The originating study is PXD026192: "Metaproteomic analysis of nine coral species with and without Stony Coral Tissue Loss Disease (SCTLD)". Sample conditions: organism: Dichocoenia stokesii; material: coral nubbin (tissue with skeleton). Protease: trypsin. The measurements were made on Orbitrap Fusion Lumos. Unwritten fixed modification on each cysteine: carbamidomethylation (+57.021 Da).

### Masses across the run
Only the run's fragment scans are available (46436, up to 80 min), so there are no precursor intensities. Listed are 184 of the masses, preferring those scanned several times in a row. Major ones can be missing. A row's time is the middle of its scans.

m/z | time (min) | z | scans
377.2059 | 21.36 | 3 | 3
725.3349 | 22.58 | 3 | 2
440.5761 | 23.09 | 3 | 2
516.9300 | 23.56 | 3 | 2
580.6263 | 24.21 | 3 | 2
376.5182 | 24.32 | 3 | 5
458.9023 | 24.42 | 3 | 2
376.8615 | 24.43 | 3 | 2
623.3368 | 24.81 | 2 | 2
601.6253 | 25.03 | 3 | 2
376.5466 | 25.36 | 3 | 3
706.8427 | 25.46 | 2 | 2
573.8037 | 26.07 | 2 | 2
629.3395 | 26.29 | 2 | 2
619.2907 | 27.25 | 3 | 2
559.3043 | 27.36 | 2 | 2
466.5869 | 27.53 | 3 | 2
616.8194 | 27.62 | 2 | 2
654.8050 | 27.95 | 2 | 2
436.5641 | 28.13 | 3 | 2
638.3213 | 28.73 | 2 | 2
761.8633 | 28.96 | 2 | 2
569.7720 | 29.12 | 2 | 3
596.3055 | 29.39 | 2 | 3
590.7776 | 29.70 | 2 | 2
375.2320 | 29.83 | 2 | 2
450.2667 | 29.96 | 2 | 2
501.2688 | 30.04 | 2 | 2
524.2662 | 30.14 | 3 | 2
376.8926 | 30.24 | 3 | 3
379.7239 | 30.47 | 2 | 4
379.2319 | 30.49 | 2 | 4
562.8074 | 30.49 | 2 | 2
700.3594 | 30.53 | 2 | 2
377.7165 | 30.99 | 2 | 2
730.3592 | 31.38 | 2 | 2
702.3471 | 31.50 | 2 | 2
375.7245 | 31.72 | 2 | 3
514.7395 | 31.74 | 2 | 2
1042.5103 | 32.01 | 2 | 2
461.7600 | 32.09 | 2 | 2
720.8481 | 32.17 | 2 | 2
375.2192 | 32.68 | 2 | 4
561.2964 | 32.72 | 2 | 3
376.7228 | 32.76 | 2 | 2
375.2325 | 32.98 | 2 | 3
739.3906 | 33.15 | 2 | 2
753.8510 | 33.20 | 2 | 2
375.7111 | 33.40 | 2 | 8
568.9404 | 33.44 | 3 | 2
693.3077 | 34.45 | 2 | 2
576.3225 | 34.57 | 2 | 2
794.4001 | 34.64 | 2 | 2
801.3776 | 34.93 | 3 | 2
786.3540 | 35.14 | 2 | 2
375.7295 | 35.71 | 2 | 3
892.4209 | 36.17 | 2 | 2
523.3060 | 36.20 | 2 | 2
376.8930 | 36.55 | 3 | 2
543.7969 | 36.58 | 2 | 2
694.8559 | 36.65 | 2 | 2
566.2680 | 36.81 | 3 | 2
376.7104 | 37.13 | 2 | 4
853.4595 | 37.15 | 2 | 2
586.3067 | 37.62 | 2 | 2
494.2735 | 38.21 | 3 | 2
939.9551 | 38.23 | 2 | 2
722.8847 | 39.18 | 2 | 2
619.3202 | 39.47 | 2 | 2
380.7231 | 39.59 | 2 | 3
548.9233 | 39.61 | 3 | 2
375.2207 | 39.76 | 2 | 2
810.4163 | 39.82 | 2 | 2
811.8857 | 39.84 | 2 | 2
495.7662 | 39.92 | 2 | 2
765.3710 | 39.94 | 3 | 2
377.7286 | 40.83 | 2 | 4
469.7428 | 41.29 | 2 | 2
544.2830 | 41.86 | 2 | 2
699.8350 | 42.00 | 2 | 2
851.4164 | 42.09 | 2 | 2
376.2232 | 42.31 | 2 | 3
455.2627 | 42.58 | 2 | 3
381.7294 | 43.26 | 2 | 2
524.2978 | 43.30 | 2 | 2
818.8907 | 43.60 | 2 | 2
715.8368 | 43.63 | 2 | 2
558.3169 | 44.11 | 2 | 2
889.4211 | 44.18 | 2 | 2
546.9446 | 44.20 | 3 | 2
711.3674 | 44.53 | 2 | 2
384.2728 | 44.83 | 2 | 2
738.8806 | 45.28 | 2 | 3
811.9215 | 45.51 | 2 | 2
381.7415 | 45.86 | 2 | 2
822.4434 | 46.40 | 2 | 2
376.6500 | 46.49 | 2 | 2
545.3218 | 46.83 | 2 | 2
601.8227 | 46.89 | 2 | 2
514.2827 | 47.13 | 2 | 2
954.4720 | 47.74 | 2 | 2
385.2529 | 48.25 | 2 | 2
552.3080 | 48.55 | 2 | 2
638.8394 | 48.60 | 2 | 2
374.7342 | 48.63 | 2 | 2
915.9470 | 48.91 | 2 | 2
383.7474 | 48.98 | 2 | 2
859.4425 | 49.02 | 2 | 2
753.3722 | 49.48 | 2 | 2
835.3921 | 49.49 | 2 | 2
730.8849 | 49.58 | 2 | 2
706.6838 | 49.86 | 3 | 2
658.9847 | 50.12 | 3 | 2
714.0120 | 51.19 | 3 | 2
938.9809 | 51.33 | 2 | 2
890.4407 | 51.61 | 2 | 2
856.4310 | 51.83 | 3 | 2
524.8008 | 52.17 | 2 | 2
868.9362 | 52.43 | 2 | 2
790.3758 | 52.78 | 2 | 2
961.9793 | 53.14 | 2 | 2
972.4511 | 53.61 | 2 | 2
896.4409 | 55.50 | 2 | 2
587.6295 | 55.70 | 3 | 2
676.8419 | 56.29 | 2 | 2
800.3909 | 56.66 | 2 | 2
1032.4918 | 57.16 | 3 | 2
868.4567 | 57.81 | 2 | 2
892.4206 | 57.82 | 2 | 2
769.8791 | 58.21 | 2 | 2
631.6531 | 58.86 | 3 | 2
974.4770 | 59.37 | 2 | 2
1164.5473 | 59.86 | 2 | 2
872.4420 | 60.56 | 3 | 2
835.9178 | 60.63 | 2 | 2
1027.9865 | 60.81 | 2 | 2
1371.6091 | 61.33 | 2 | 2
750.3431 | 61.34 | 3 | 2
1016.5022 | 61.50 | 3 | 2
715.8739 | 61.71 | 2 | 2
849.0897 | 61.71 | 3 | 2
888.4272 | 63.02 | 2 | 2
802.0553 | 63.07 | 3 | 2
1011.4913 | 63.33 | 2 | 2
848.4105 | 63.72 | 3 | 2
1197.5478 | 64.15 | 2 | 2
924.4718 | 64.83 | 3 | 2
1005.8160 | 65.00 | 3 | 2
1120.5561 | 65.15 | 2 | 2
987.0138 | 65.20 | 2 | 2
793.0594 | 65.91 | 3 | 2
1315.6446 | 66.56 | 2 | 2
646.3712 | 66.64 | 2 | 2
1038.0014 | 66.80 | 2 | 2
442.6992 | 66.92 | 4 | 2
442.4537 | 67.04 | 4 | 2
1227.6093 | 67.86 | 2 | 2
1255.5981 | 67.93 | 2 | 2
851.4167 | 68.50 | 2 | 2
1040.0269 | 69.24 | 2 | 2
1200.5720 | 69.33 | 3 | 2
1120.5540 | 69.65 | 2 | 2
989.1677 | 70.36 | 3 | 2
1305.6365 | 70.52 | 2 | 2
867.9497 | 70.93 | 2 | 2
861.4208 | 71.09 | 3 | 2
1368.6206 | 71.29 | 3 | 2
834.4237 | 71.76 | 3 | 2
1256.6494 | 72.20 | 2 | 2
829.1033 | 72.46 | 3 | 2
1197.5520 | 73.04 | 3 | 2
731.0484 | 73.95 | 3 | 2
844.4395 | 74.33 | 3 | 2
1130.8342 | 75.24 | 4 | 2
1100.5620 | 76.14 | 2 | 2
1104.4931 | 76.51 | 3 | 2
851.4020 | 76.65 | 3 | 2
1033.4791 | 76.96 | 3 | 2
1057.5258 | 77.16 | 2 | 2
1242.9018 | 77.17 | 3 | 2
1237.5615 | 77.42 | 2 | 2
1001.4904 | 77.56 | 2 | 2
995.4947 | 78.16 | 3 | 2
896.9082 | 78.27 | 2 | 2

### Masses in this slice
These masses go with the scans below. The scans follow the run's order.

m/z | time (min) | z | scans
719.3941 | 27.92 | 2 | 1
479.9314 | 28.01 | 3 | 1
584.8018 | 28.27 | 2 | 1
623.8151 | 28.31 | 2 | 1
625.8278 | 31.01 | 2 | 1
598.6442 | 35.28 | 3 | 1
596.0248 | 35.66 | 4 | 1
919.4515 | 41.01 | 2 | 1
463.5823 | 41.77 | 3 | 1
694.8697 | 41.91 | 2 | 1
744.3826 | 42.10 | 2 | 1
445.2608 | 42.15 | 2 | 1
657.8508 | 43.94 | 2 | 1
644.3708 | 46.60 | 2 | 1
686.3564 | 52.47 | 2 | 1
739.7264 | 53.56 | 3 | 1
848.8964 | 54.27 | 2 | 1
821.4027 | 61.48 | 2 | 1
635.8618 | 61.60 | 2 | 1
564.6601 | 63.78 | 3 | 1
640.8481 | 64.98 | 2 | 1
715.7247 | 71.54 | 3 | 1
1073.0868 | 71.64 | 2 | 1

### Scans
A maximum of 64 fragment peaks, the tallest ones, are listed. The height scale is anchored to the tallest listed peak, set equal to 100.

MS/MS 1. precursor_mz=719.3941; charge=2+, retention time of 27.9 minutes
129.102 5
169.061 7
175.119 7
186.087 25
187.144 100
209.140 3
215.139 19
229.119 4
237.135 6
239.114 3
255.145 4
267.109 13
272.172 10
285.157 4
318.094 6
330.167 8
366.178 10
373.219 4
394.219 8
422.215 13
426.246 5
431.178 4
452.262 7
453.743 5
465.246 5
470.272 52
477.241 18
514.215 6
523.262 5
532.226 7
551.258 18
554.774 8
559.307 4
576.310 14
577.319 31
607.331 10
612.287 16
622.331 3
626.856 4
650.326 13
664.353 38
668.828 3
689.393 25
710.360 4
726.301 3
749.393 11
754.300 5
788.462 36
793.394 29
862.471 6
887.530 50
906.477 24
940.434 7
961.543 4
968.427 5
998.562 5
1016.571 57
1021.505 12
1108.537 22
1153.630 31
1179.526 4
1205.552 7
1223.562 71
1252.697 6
Fragment assignments:
175.119: y1
477.241: y5
576.310: y6
689.393: y7
788.462: y8
887.530: y9
1016.571: y10
1153.630: y11
577.319: y11++
1252.697: y12
626.856: y12++
186.087: b2
285.157: b3
422.215: b4
551.258: b5
650.326: b6
749.393: b7
862.471: b8
961.543: b9
998.562: y10-H2O
169.061: b2-NH3
394.219: a4
523.262: a5
622.331: a6
366.178: internal VHE
465.246: internal VHEV
Suggested sequence: GQVHEVVLVGGSTR
Confidence: 99%
Apparently also in the isolation window: TIDSDLEGHPTPR/2 at m/z 719.35, with b2 215.139, y2 272.172, b3 330.167, y3 373.219, y4 470.272, b5 532.226, y5 607.331, y6 664.353, y7 793.394, y8 906.477, b9 968.427, y9 1021.505, y10 1108.537, y11 1223.562

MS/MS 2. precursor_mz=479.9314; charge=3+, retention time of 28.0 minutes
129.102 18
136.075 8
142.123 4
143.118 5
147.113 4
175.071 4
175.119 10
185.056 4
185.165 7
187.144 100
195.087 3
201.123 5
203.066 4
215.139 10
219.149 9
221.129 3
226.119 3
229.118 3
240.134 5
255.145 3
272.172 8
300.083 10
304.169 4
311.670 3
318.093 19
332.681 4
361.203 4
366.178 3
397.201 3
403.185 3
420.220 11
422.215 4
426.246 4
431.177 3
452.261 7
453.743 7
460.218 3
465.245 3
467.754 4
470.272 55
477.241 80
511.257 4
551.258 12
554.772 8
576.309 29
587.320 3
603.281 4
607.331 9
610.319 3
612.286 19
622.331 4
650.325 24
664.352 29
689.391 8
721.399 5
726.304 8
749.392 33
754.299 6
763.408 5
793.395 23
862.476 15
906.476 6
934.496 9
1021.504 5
Same neutral mass as scan 1, in a different charge state and at about the same time. Shared peaks include scan 1's b5, b6, b7, b8, y1, y5, y6 and y7.
Fragment assignments:
175.119: y1
420.220: y4
477.241: y5
576.309: y6
689.391: y7
422.215: b4
551.258: b5
650.325: b6
749.392: b7
862.476: b8
460.218: y5-NH3
622.331: a6
721.399: a7
366.178: internal VHE
465.245: internal VHEV
Suggested sequence: GQVHEVVLVGGSTR
Confidence: 99%
Apparently also in the isolation window: TIDSDLEGHPTPR/3 at m/z 479.90, with b2 215.139, y2 272.172, y4 470.272, y5 607.331, y6 664.352, y7 793.395, y8 906.476, y9 1021.504

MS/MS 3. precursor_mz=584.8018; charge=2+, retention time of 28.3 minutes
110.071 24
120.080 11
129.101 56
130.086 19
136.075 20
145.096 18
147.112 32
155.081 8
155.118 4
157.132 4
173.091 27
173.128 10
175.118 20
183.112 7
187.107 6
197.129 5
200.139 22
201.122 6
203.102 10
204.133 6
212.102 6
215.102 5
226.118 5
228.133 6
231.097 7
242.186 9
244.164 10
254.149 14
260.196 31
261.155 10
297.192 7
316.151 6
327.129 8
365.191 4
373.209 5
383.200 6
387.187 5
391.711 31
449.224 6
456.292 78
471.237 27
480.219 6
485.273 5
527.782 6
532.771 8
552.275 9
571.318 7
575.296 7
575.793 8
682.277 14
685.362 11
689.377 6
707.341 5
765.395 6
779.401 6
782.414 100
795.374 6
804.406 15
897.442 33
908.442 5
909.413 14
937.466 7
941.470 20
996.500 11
Fragment assignments:
147.112: y1
260.196: y2
689.377: y6
804.406: y7
941.470: y8
471.237: y8++
527.782: y9++
228.133: b2
365.191: b3
480.219: b4
707.341: b6
909.413: b8
129.101: y1-H2O
130.086: y1-NH3
242.186: y2-H2O
200.139: a2
575.793: parent-H2O++
316.151: internal LSD
110.071: imm(H)
Suggested sequence: NLHDNLSDLK
Confidence: 99%

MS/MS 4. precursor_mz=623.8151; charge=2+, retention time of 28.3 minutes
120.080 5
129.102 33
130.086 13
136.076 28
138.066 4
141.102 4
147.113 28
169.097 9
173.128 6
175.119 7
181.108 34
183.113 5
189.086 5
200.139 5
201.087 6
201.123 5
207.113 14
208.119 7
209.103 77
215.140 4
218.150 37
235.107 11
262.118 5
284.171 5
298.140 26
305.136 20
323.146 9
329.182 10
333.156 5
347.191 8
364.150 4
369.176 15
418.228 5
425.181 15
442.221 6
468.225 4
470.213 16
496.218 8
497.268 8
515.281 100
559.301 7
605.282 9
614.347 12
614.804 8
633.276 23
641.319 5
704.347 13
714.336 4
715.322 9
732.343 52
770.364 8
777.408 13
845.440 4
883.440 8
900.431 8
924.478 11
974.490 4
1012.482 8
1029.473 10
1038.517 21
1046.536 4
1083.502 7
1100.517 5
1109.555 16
Fragment assignments:
147.113: y1
218.150: y2
347.191: y3
418.228: y4
515.281: y5
614.347: y6
777.408: y7
924.478: y8
1038.517: y9
1109.555: y10
209.103: b2
323.146: b3
470.213: b4
633.276: b5
732.343: b6
900.431: b8
1029.473: b9
1100.517: b10
129.102: y1-H2O
130.086: y1-NH3
200.139: y2-H2O
201.123: y2-NH3
329.182: y3-H2O
497.268: y5-H2O
305.136: b3-H2O
714.336: b6-H2O
715.322: b6-NH3
181.108: a2
442.221: a4
605.282: a5
704.347: a6
614.804: parent-H2O++
141.102: internal PA-CO
169.097: internal PA
201.087: internal AE
262.118: internal NF
298.140: internal PAE
333.156: internal ANF
369.176: internal PAEA
425.181: internal NFY
496.218: internal ANFY
120.080: imm(F)
136.076: imm(Y)
Suggested sequence: HANFYVPAEAK
Confidence: 99%

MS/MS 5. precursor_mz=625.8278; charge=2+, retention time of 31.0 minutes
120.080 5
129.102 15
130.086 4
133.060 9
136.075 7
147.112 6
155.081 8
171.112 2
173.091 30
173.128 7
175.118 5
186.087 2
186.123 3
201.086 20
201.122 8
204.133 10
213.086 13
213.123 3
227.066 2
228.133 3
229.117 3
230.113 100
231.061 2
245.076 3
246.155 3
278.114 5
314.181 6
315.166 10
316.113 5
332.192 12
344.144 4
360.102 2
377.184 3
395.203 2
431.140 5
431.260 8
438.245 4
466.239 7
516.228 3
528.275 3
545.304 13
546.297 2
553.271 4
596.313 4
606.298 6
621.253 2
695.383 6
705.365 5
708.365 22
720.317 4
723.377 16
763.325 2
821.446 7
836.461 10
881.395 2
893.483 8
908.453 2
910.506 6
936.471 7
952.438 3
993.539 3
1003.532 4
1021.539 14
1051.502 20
Fragment assignments:
133.060: y1
230.113: y2
528.275: y5
466.239: b5
553.271: b6
723.377: b8
836.461: b9
893.483: b10
1021.539: b11
213.086: y2-NH3
606.298: b7-H2O
705.365: b8-H2O
1003.532: b11-H2O
438.245: a5
695.383: a8
993.539: a11
395.203: internal GLHS
Suggested sequence: GTGLHSAVLGQPN
Confidence: 99%

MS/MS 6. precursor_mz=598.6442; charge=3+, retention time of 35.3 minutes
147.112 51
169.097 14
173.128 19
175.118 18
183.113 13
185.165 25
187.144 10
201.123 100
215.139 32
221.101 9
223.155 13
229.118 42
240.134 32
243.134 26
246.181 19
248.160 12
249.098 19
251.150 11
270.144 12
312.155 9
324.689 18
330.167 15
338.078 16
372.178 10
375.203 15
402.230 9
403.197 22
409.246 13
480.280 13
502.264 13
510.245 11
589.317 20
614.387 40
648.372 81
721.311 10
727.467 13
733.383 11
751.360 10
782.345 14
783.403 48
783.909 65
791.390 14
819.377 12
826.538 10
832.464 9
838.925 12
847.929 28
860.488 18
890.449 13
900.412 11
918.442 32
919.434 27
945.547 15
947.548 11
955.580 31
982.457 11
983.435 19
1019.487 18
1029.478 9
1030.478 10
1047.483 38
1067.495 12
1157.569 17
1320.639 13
Fragment assignments:
147.112: y1
246.181: y2
409.246: y3
480.280: y4
648.372: y6
324.689: y6++
783.403: y14++
847.929: y15++
229.118: b2
330.167: b3
900.412: b8
1047.483: b9
838.925: y15-H2O++
312.155: b3-H2O
1029.478: b9-H2O
201.123: a2
1019.487: a9
240.134: internal PAA
403.197: internal PAAY
502.264: internal PAAYV
783.909: y14++ M+1
1030.478: b9-H2O M+1
Suggested sequence: VETNDRQGFVPAAYVK
Confidence: 99%

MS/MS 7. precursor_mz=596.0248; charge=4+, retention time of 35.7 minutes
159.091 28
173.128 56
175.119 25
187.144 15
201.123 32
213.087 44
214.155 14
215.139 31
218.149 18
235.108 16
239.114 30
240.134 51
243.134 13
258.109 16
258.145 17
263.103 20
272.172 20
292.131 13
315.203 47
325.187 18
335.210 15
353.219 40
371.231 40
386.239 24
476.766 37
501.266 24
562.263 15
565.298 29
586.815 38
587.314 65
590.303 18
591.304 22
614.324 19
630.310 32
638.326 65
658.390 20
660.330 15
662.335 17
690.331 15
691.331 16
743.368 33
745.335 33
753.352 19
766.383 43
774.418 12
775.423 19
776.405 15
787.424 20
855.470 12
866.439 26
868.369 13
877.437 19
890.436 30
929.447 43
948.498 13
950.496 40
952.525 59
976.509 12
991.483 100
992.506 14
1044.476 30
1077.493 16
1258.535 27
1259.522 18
Fragment assignments:
218.149: y2
315.203: y3
386.239: y4
501.266: y5
630.310: y6
745.335: y7
1258.535: y11
258.145: b2
371.231: b3
866.439: b8
201.123: y2-NH3
240.134: b2-H2O
353.219: b3-H2O
565.298: b5-H2O
159.091: imm(W)
Suggested sequence: EKIPDPDAEKPDDWDEDAPAK
Confidence: 99%

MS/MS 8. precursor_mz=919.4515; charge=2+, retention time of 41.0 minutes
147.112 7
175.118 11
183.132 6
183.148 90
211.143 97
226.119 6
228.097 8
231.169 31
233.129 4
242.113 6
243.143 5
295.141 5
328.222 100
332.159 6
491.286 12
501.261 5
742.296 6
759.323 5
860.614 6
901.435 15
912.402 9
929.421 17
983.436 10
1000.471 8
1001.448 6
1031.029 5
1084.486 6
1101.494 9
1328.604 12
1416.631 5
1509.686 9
Fragment assignments:
231.169: y2
328.222: y3
491.286: y4
243.143: b2
759.323: b6
929.421: b8
1000.471: b9
1101.494: b10
1509.686: b14
226.119: b2-NH3
742.296: b6-NH3
912.402: b8-NH3
983.436: b9-NH3
1084.486: b10-NH3
1328.604: b13-H2O
183.148: internal PL-CO
211.143: internal PL
Suggested sequence: NKNNQCGIATSASYPLV isolated at M+1
Confidence: 99%

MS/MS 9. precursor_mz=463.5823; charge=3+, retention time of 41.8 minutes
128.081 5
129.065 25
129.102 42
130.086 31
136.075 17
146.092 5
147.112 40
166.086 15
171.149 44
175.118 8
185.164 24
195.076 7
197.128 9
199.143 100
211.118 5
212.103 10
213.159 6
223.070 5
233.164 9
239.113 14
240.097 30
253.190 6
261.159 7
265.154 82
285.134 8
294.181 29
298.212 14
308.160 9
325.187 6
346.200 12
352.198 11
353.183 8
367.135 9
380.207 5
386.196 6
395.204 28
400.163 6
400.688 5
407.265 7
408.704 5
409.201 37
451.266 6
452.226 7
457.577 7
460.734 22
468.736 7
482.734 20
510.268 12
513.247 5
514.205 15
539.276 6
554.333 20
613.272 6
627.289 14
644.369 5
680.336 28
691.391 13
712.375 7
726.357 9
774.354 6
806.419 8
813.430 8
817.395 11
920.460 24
Fragment assignments:
147.112: y1
294.181: y2
407.265: y3
554.333: y4
691.391: y5
346.200: y5++
806.419: y6
920.460: y7
460.734: y7++
510.268: y8++
129.102: y1-H2O
130.086: y1-NH3
395.204: y6-NH3++
239.113: b2-H2O
240.097: b2-NH3
352.198: b3-H2O
353.183: b3-NH3
451.266: b4-H2O
680.336: b6-H2O
817.395: b7-H2O
409.201: b7-H2O++
482.734: b8-H2O++
539.276: b9-H2O++
457.577: parent-H2O+++
185.164: internal LV-CO
213.159: internal LV
233.164: internal FL-CO
261.159: internal FL
285.134: internal HF
367.135: internal NDH
400.163: internal DHF
513.247: internal DHFL
514.205: internal NDHF
Suggested sequence: QQLVNDHFLFK
Confidence: 99%

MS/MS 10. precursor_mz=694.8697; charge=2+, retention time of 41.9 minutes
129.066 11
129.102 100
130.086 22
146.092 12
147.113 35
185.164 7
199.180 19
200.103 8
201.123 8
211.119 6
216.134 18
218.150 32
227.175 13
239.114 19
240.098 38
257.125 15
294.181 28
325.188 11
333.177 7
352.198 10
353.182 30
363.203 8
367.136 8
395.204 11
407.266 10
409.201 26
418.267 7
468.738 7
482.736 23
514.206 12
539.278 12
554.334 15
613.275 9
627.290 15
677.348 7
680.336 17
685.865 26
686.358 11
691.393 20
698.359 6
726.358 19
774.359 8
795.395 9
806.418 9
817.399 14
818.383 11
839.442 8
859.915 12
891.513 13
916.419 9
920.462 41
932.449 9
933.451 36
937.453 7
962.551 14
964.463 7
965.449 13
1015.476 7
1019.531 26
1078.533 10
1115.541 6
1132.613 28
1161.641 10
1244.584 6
The same neutral mass as scan 9, in a different charge state and at about the same time. Shared peaks include that scan's y1, y2, y3, y4, y5, y6 and y7.
Fragment assignments:
147.113: y1
294.181: y2
407.266: y3
554.334: y4
691.393: y5
806.418: y6
920.462: y7
1019.531: y8
1132.613: y9
257.125: b2
129.102: y1-H2O
130.086: y1-NH3
395.204: y6-NH3++
239.114: b2-H2O
240.098: b2-NH3
352.198: b3-H2O
353.182: b3-NH3
680.336: b6-H2O
817.399: b7-H2O
818.383: b7-NH3
409.201: b7-H2O++
964.463: b8-H2O
965.449: b8-NH3
482.736: b8-H2O++
1078.533: b9-NH3
539.278: b9-H2O++
685.865: parent-H2O++
686.358: parent-NH3++
367.136: internal NDH
514.206: internal NDHF
Suggested sequence: QQLVNDHFLFK
Confidence: 99%

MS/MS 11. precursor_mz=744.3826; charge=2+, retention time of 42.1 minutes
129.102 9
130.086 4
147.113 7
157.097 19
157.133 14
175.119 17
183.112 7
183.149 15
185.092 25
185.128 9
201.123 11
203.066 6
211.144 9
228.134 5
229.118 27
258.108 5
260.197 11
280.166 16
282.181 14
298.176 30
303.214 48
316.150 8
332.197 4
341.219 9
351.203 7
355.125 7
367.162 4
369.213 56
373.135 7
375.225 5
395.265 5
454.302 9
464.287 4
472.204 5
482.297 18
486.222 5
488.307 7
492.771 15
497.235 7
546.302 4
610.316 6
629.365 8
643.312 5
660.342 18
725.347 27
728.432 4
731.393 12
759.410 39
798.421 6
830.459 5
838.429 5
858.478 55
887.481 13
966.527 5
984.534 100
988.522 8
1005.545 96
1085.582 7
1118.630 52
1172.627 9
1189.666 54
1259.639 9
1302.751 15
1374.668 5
Fragment assignments:
147.113: y1
260.197: y2
375.225: y3
488.307: y4
731.393: y6
830.459: y7
887.481: y8
984.534: y9
492.771: y9++
1085.582: y10
1259.639: y12
1374.668: y13
229.118: b2
316.150: b3
129.102: y1-H2O
130.086: y1-NH3
966.527: y9-H2O
486.222: b5-H2O
201.123: a2
472.204: internal NELD
497.235: internal PGVNE
610.316: internal PGVNEL
Suggested sequence: IDSSTPGVNELDLK
Confidence: 99%

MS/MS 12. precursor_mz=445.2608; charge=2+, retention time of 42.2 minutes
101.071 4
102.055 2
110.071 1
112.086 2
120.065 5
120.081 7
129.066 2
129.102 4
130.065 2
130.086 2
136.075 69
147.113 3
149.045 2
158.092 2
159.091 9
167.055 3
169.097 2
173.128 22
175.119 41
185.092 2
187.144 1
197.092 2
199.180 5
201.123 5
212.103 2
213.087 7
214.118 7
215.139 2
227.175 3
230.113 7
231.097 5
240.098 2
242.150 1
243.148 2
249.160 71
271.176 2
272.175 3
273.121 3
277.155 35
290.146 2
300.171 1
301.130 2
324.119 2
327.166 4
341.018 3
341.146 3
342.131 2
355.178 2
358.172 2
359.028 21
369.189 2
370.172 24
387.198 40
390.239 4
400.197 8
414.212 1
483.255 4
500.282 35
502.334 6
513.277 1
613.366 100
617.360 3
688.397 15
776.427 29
Fragment assignments:
175.119: y1
290.146: y2
387.198: y3
500.282: y4
613.366: y5
776.427: y6
277.155: b2
390.239: b3
158.092: y1-NH3
273.121: y2-NH3
369.189: y3-H2O
370.172: y3-NH3
483.255: y4-NH3
249.160: a2
185.092: internal PD-CO
199.180: internal LL-CO
213.087: internal PD
227.175: internal LL
112.086: imm(R-NH3)
136.075: imm(Y)
Suggested sequence: IYLLPDR
Confidence: 25%
Lower-ranked matches: LYLLPDR, probability 25%; LYILPDR, probability 25%; IYILPDR, probability 25%
The I/L forms fit the peaks equally well.

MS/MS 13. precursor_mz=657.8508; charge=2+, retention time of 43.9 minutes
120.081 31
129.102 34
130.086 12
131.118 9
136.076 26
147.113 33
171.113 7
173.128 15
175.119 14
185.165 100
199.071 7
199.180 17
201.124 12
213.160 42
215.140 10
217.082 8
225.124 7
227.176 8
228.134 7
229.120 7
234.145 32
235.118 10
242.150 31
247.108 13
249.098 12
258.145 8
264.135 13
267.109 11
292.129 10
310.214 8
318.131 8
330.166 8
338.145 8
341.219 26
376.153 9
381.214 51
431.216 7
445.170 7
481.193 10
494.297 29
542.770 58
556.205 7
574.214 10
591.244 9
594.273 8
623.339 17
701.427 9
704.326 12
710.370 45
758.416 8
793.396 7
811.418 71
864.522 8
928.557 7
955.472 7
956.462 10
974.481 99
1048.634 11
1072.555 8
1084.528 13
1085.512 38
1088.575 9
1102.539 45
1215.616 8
Fragment assignments:
147.113: y1
234.145: y2
381.214: y3
494.297: y4
623.339: y5
710.370: y6
811.418: y7
974.481: y8
1102.539: y9
1215.616: y10
213.160: b2
341.219: b3
129.102: y1-H2O
130.086: y1-NH3
1084.528: y9-H2O
1085.512: y9-NH3
542.770: y9-H2O++
185.165: a2
199.071: internal SE-H2O
217.082: internal SE
242.150: internal LQ
264.135: internal QY-CO
292.129: internal QY
318.131: internal TSE
330.166: internal SEI
431.216: internal TSEI
481.193: internal YTSE
120.081: imm(F)
136.076: imm(Y)
Suggested sequence: VLQYTSEIFSK
Confidence: 99%

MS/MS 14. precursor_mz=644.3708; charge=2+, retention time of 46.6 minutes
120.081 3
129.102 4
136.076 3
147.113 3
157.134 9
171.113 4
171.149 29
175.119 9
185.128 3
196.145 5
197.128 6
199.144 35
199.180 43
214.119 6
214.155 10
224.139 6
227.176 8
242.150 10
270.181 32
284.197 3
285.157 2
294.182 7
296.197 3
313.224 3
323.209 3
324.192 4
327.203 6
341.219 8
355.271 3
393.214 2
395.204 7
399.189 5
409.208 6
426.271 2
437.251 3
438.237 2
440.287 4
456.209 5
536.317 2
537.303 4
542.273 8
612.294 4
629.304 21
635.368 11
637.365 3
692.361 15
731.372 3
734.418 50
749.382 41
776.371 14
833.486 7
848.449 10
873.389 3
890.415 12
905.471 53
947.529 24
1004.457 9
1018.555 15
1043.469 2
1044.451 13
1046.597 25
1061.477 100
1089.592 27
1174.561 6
Fragment assignments:
175.119: y1
637.365: y5
734.418: y6
833.486: y7
947.529: y8
1046.597: y9
242.150: b2
341.219: b3
224.139: b2-H2O
323.209: b3-H2O
324.192: b3-NH3
437.251: b4-H2O
438.237: b4-NH3
536.317: b5-H2O
537.303: b5-NH3
214.155: a2
313.224: a3
635.368: parent-H2O++
327.203: internal LVN
426.271: internal LVNV
136.076: imm(Y)
Suggested sequence: QLVNVPSYIVR
Confidence: 90%
Apparently also in the isolation window: LIGNNFSFGYR/2 at m/z 644.33, with b2 227.176, b3 284.197, y3 395.204, y4 542.273, y5 629.304, y6 776.371, y7 890.415, y8 1004.457, y9 1061.477, y10 1174.561

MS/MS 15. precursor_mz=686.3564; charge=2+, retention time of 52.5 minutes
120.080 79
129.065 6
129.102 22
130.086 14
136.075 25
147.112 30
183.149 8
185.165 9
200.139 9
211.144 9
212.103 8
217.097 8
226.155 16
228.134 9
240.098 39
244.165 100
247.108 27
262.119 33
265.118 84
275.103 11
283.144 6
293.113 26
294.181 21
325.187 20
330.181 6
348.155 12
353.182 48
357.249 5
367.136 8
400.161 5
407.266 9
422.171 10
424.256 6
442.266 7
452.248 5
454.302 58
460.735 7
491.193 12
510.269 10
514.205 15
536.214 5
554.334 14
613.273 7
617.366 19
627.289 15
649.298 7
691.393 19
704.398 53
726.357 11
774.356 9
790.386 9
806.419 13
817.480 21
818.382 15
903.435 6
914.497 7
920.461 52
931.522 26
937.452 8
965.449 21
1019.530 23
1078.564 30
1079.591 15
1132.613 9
Relative to scan 10, this peptide measures about 17.03 Da lighter. Shared peaks include scan 10's y2, y3, y4, y5, y6, y7, y8 and y9. Moved by the same mass: scan 10's b2 to 240.098.
Fragment assignments:
147.112: y1
294.181: y2
407.266: y3
554.334: y4
691.393: y5
806.419: y6
920.461: y7
460.735: y7++
1019.530: y8
510.269: y8++
1132.613: y9
240.098: b2
353.182: b3
452.248: b4
818.382: b7
965.449: b8
129.102: y1-H2O
130.086: y1-NH3
903.435: y7-NH3
212.103: a2
325.187: a3
424.256: a4
790.386: a7
937.452: a8
367.136: internal NDH
400.161: internal DHF
514.205: internal NDHF
120.080: imm(F)
Suggested sequence: (-17.03)-QQLVNDHFLFK
Confidence: 99%

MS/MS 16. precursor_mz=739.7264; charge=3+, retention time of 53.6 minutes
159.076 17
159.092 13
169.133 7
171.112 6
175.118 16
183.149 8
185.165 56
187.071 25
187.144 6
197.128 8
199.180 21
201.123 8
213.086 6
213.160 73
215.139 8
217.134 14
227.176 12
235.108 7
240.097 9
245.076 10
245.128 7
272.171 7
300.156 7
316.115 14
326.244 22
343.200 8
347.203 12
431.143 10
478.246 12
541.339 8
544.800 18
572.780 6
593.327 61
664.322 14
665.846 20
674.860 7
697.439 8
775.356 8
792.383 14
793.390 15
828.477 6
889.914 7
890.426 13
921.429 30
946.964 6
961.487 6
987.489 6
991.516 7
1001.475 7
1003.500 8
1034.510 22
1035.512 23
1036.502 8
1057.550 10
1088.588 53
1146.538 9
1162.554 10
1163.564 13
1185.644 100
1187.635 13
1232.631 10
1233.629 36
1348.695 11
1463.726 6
Fragment assignments:
541.339: y5
697.439: y6
828.477: y7
1088.588: y9
544.800: y9++
1185.644: y10
593.327: y10++
1348.695: y11
674.860: y11++
889.914: y15++
213.160: b2
326.244: b3
665.846: y11-H2O++
185.165: a2
171.112: internal IG
199.180: internal LI-CO
201.123: internal LS
227.176: internal LI
245.076: internal DE
431.143: internal GDEE
Suggested sequence: VLIIGDEEYPPYMRPPLSK
Confidence: 99%
Apparently also in the isolation window: DAEQLEQWMATR/2 at m/z 739.34, with y1 175.118, b2 187.071, b3 316.115, y3 347.203, y4 478.246, y5 664.322, y6 792.383, y7 921.429, y8 1034.510

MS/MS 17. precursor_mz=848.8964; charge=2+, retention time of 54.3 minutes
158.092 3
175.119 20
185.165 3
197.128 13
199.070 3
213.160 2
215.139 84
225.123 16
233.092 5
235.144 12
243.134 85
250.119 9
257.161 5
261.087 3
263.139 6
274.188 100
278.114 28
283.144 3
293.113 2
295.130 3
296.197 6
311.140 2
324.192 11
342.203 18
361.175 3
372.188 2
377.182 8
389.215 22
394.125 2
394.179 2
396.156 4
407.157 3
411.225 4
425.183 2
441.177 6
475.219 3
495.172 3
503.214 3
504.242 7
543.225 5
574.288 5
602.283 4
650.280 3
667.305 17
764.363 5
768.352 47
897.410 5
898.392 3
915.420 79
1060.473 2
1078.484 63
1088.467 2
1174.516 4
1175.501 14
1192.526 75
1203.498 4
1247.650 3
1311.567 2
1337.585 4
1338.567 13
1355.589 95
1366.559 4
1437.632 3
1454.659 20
Fragment assignments: -
Suggested sequence: unassigned

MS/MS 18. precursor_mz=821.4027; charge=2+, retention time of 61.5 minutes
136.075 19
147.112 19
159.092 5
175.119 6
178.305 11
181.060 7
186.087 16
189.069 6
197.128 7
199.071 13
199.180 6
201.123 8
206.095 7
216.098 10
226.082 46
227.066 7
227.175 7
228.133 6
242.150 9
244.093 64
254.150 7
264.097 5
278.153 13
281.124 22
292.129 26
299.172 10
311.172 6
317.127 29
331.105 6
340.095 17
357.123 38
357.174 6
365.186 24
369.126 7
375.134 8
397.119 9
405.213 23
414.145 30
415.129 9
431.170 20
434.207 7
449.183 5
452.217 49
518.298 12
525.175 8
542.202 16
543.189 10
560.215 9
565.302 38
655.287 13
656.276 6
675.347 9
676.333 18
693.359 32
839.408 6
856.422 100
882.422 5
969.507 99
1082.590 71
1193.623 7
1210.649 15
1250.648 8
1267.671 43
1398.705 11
Fragment assignments:
147.112: y1
278.153: y2
365.186: y3
452.217: y4
565.302: y5
693.359: y6
856.422: y7
969.507: y8
1082.590: y9
1210.649: y10
1267.671: y11
1398.705: y12
244.093: b2
375.134: b3
560.215: b5
434.207: y4-H2O
675.347: y6-H2O
676.333: y6-NH3
1193.623: y10-NH3
1250.648: y11-NH3
226.082: b2-H2O
227.066: b2-NH3
357.123: b3-H2O
414.145: b4-H2O
415.129: b4-NH3
542.202: b5-H2O
543.189: b5-NH3
655.287: b6-H2O
656.276: b6-NH3
216.098: a2
186.087: internal GQ
189.069: internal MG
199.180: internal II-CO
201.123: internal LS
227.175: internal II
242.150: internal QI
292.129: internal YQ
299.172: internal GQI
317.127: internal MGQ
405.213: internal IYQ
431.170: internal NMGQ
518.298: internal QIIY
136.075: imm(Y)
Suggested sequence: ENMGQIIYQLSSMK
Confidence: 99%

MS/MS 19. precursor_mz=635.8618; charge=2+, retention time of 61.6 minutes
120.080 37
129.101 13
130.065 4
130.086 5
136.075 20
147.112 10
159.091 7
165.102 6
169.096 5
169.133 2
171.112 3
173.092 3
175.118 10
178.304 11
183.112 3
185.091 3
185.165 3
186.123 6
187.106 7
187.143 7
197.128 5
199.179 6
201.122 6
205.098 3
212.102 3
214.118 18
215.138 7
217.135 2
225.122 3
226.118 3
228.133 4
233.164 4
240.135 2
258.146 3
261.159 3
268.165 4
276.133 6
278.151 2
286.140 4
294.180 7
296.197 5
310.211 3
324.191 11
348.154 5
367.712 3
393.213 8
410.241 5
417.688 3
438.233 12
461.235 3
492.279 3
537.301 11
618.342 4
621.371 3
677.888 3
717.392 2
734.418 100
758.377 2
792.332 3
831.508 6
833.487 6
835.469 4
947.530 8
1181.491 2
Against scan 14, the neutral mass is about 17.02 Da lighter. Recurring here: that scan's y1, y6, y7 and y8.
Fragment assignments:
175.118: y1
734.418: y6
367.712: y6++
833.487: y7
947.530: y8
225.122: b2
324.191: b3
438.233: b4
537.301: b5
717.392: y6-NH3
197.128: a2
296.197: a3
410.241: a4
185.091: internal PS
186.123: internal VN-CO
214.118: internal VN
348.154: internal PSY
461.235: internal PSYI
136.075: imm(Y)
Suggested sequence: (-17.03)-QLVNVPSYIVR
Confidence: 95%

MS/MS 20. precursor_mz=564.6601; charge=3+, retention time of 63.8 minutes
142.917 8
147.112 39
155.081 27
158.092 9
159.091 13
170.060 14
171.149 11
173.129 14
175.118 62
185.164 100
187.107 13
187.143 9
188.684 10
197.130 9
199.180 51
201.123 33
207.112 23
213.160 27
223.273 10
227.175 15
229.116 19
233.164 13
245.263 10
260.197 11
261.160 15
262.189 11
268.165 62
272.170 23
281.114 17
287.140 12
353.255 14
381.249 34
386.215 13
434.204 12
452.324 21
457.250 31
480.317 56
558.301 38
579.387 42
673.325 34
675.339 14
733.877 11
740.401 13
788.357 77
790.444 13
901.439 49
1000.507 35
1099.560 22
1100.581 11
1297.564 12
Fragment assignments:
175.118: y1
272.170: y2
386.215: y3
457.250: y4
558.301: y5
673.325: y6
788.357: y7
901.439: y8
1000.507: y9
1099.560: y10
740.401: y14++
213.160: b2
480.317: b5
158.092: y1-NH3
185.164: a2
452.324: a5
155.081: internal PG
199.180: internal LL-CO
201.123: internal LD-CO
227.175: internal LL
229.116: internal LD
268.165: internal IPG
381.249: internal IPGL
579.387: internal PGLLVV
Suggested sequence: VIPGLLVVLDDTANPR
Confidence: 99%

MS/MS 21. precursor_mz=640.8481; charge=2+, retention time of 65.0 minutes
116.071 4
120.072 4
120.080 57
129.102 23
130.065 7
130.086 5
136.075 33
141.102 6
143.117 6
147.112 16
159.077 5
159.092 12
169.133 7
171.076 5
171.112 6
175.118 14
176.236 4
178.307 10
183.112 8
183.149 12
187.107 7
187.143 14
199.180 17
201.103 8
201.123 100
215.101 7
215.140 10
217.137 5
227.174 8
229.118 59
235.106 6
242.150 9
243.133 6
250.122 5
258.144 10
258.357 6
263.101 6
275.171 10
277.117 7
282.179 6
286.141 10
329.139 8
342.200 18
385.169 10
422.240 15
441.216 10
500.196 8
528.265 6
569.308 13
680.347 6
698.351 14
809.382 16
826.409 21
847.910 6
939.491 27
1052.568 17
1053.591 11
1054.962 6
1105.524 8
Fragment assignments:
147.112: y1
275.171: y2
422.240: y3
569.308: y4
698.351: y5
826.409: y6
939.491: y7
1052.568: y8
229.118: b2
342.200: b3
129.102: y1-H2O
130.086: y1-NH3
258.144: y2-NH3
809.382: y6-NH3
201.123: a2
199.180: internal IL-CO
227.174: internal IL
242.150: internal LQ
277.117: internal EF
120.080: imm(F)
Suggested sequence: DILLQEFFQK
Confidence: 99%

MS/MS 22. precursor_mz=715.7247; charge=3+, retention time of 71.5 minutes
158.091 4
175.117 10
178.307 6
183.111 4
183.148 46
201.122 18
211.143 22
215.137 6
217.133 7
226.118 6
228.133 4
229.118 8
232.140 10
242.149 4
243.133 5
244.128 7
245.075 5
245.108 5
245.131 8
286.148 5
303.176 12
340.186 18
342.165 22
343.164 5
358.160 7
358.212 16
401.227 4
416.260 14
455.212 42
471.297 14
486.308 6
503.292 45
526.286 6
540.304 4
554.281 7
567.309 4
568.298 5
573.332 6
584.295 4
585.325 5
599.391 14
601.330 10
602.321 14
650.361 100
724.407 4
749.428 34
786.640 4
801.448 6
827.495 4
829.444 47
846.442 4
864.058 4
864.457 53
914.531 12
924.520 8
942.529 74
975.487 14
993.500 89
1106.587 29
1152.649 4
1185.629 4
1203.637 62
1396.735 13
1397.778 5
Fragment assignments:
175.117: y1
232.140: y2
303.176: y3
416.260: y4
503.292: y5
650.361: y6
749.428: y7
864.457: y8
993.500: y9
1106.587: y10
1203.637: y11
602.321: y11++
229.118: b2
829.444: b7
942.529: b8
1396.735: b12
158.091: y1-NH3
286.148: y3-NH3
846.442: y8-H2O
975.487: y9-H2O
1185.629: y11-H2O
455.212: b4-NH3
924.520: b8-H2O
201.122: a2
801.448: a7
914.531: a8
183.148: internal LP-CO
211.143: internal LP
215.137: internal IE-CO
242.149: internal IAG
243.133: internal IE
244.128: internal DK
245.075: internal ED
340.186: internal PIE
358.160: internal IED
358.212: internal PFL
471.297: internal PFLL
486.308: internal KPFL
554.281: internal PIEDV
Suggested sequence: DLDKPFLLPIEDVFSIAGR
Confidence: 99%

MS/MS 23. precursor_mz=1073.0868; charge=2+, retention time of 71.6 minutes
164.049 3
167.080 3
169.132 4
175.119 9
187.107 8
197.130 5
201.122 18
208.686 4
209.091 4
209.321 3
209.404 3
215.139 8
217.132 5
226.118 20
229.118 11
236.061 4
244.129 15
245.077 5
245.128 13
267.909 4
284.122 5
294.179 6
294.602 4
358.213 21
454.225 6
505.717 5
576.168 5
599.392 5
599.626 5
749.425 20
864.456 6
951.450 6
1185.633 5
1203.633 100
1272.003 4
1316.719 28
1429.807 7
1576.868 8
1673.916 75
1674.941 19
The same neutral mass as scan 22, at another charge and at about the same time. Recurring here: scan 22's b2, y1, y7, y8 and y11.
Fragment assignments:
175.119: y1
749.425: y7
864.456: y8
1203.633: y11
1316.719: y12
1429.807: y13
1576.868: y14
1673.916: y15
229.118: b2
1185.633: y11-H2O
454.225: b4-H2O
201.122: a2
217.132: internal PF-CO
244.129: internal DK
245.077: internal ED
245.128: internal PF
358.213: internal PFL
Suggested sequence: DLDKPFLLPIEDVFSIAGR
Confidence: 99%

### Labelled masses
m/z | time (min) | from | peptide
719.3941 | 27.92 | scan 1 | GQVHEVVLVGGSTR
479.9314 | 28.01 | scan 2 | GQVHEVVLVGGSTR
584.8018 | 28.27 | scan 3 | NLHDNLSDLK
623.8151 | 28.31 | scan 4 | HANFYVPAEAK
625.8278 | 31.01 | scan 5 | GTGLHSAVLGQPN
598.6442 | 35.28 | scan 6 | VETNDRQGFVPAAYVK
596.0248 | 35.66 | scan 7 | EKIPDPDAEKPDDWDEDAPAK
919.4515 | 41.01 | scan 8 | NKNNQCGIATSASYPLV isolated at M+1
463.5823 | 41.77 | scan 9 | QQLVNDHFLFK
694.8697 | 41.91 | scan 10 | QQLVNDHFLFK
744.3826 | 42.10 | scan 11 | IDSSTPGVNELDLK
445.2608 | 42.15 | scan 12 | IYLLPDR (I or L uncertain)
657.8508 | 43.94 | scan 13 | VLQYTSEIFSK
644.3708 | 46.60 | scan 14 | QLVNVPSYIVR
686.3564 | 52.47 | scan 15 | (-17.03)-QQLVNDHFLFK
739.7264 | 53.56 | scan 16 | VLIIGDEEYPPYMRPPLSK
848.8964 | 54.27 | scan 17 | unknown
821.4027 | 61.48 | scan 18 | ENMGQIIYQLSSMK
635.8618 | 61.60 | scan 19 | (-17.03)-QLVNVPSYIVR
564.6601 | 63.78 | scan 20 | VIPGLLVVLDDTANPR
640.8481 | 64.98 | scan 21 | DILLQEFFQK
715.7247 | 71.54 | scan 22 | DLDKPFLLPIEDVFSIAGR
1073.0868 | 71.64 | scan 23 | DLDKPFLLPIEDVFSIAGR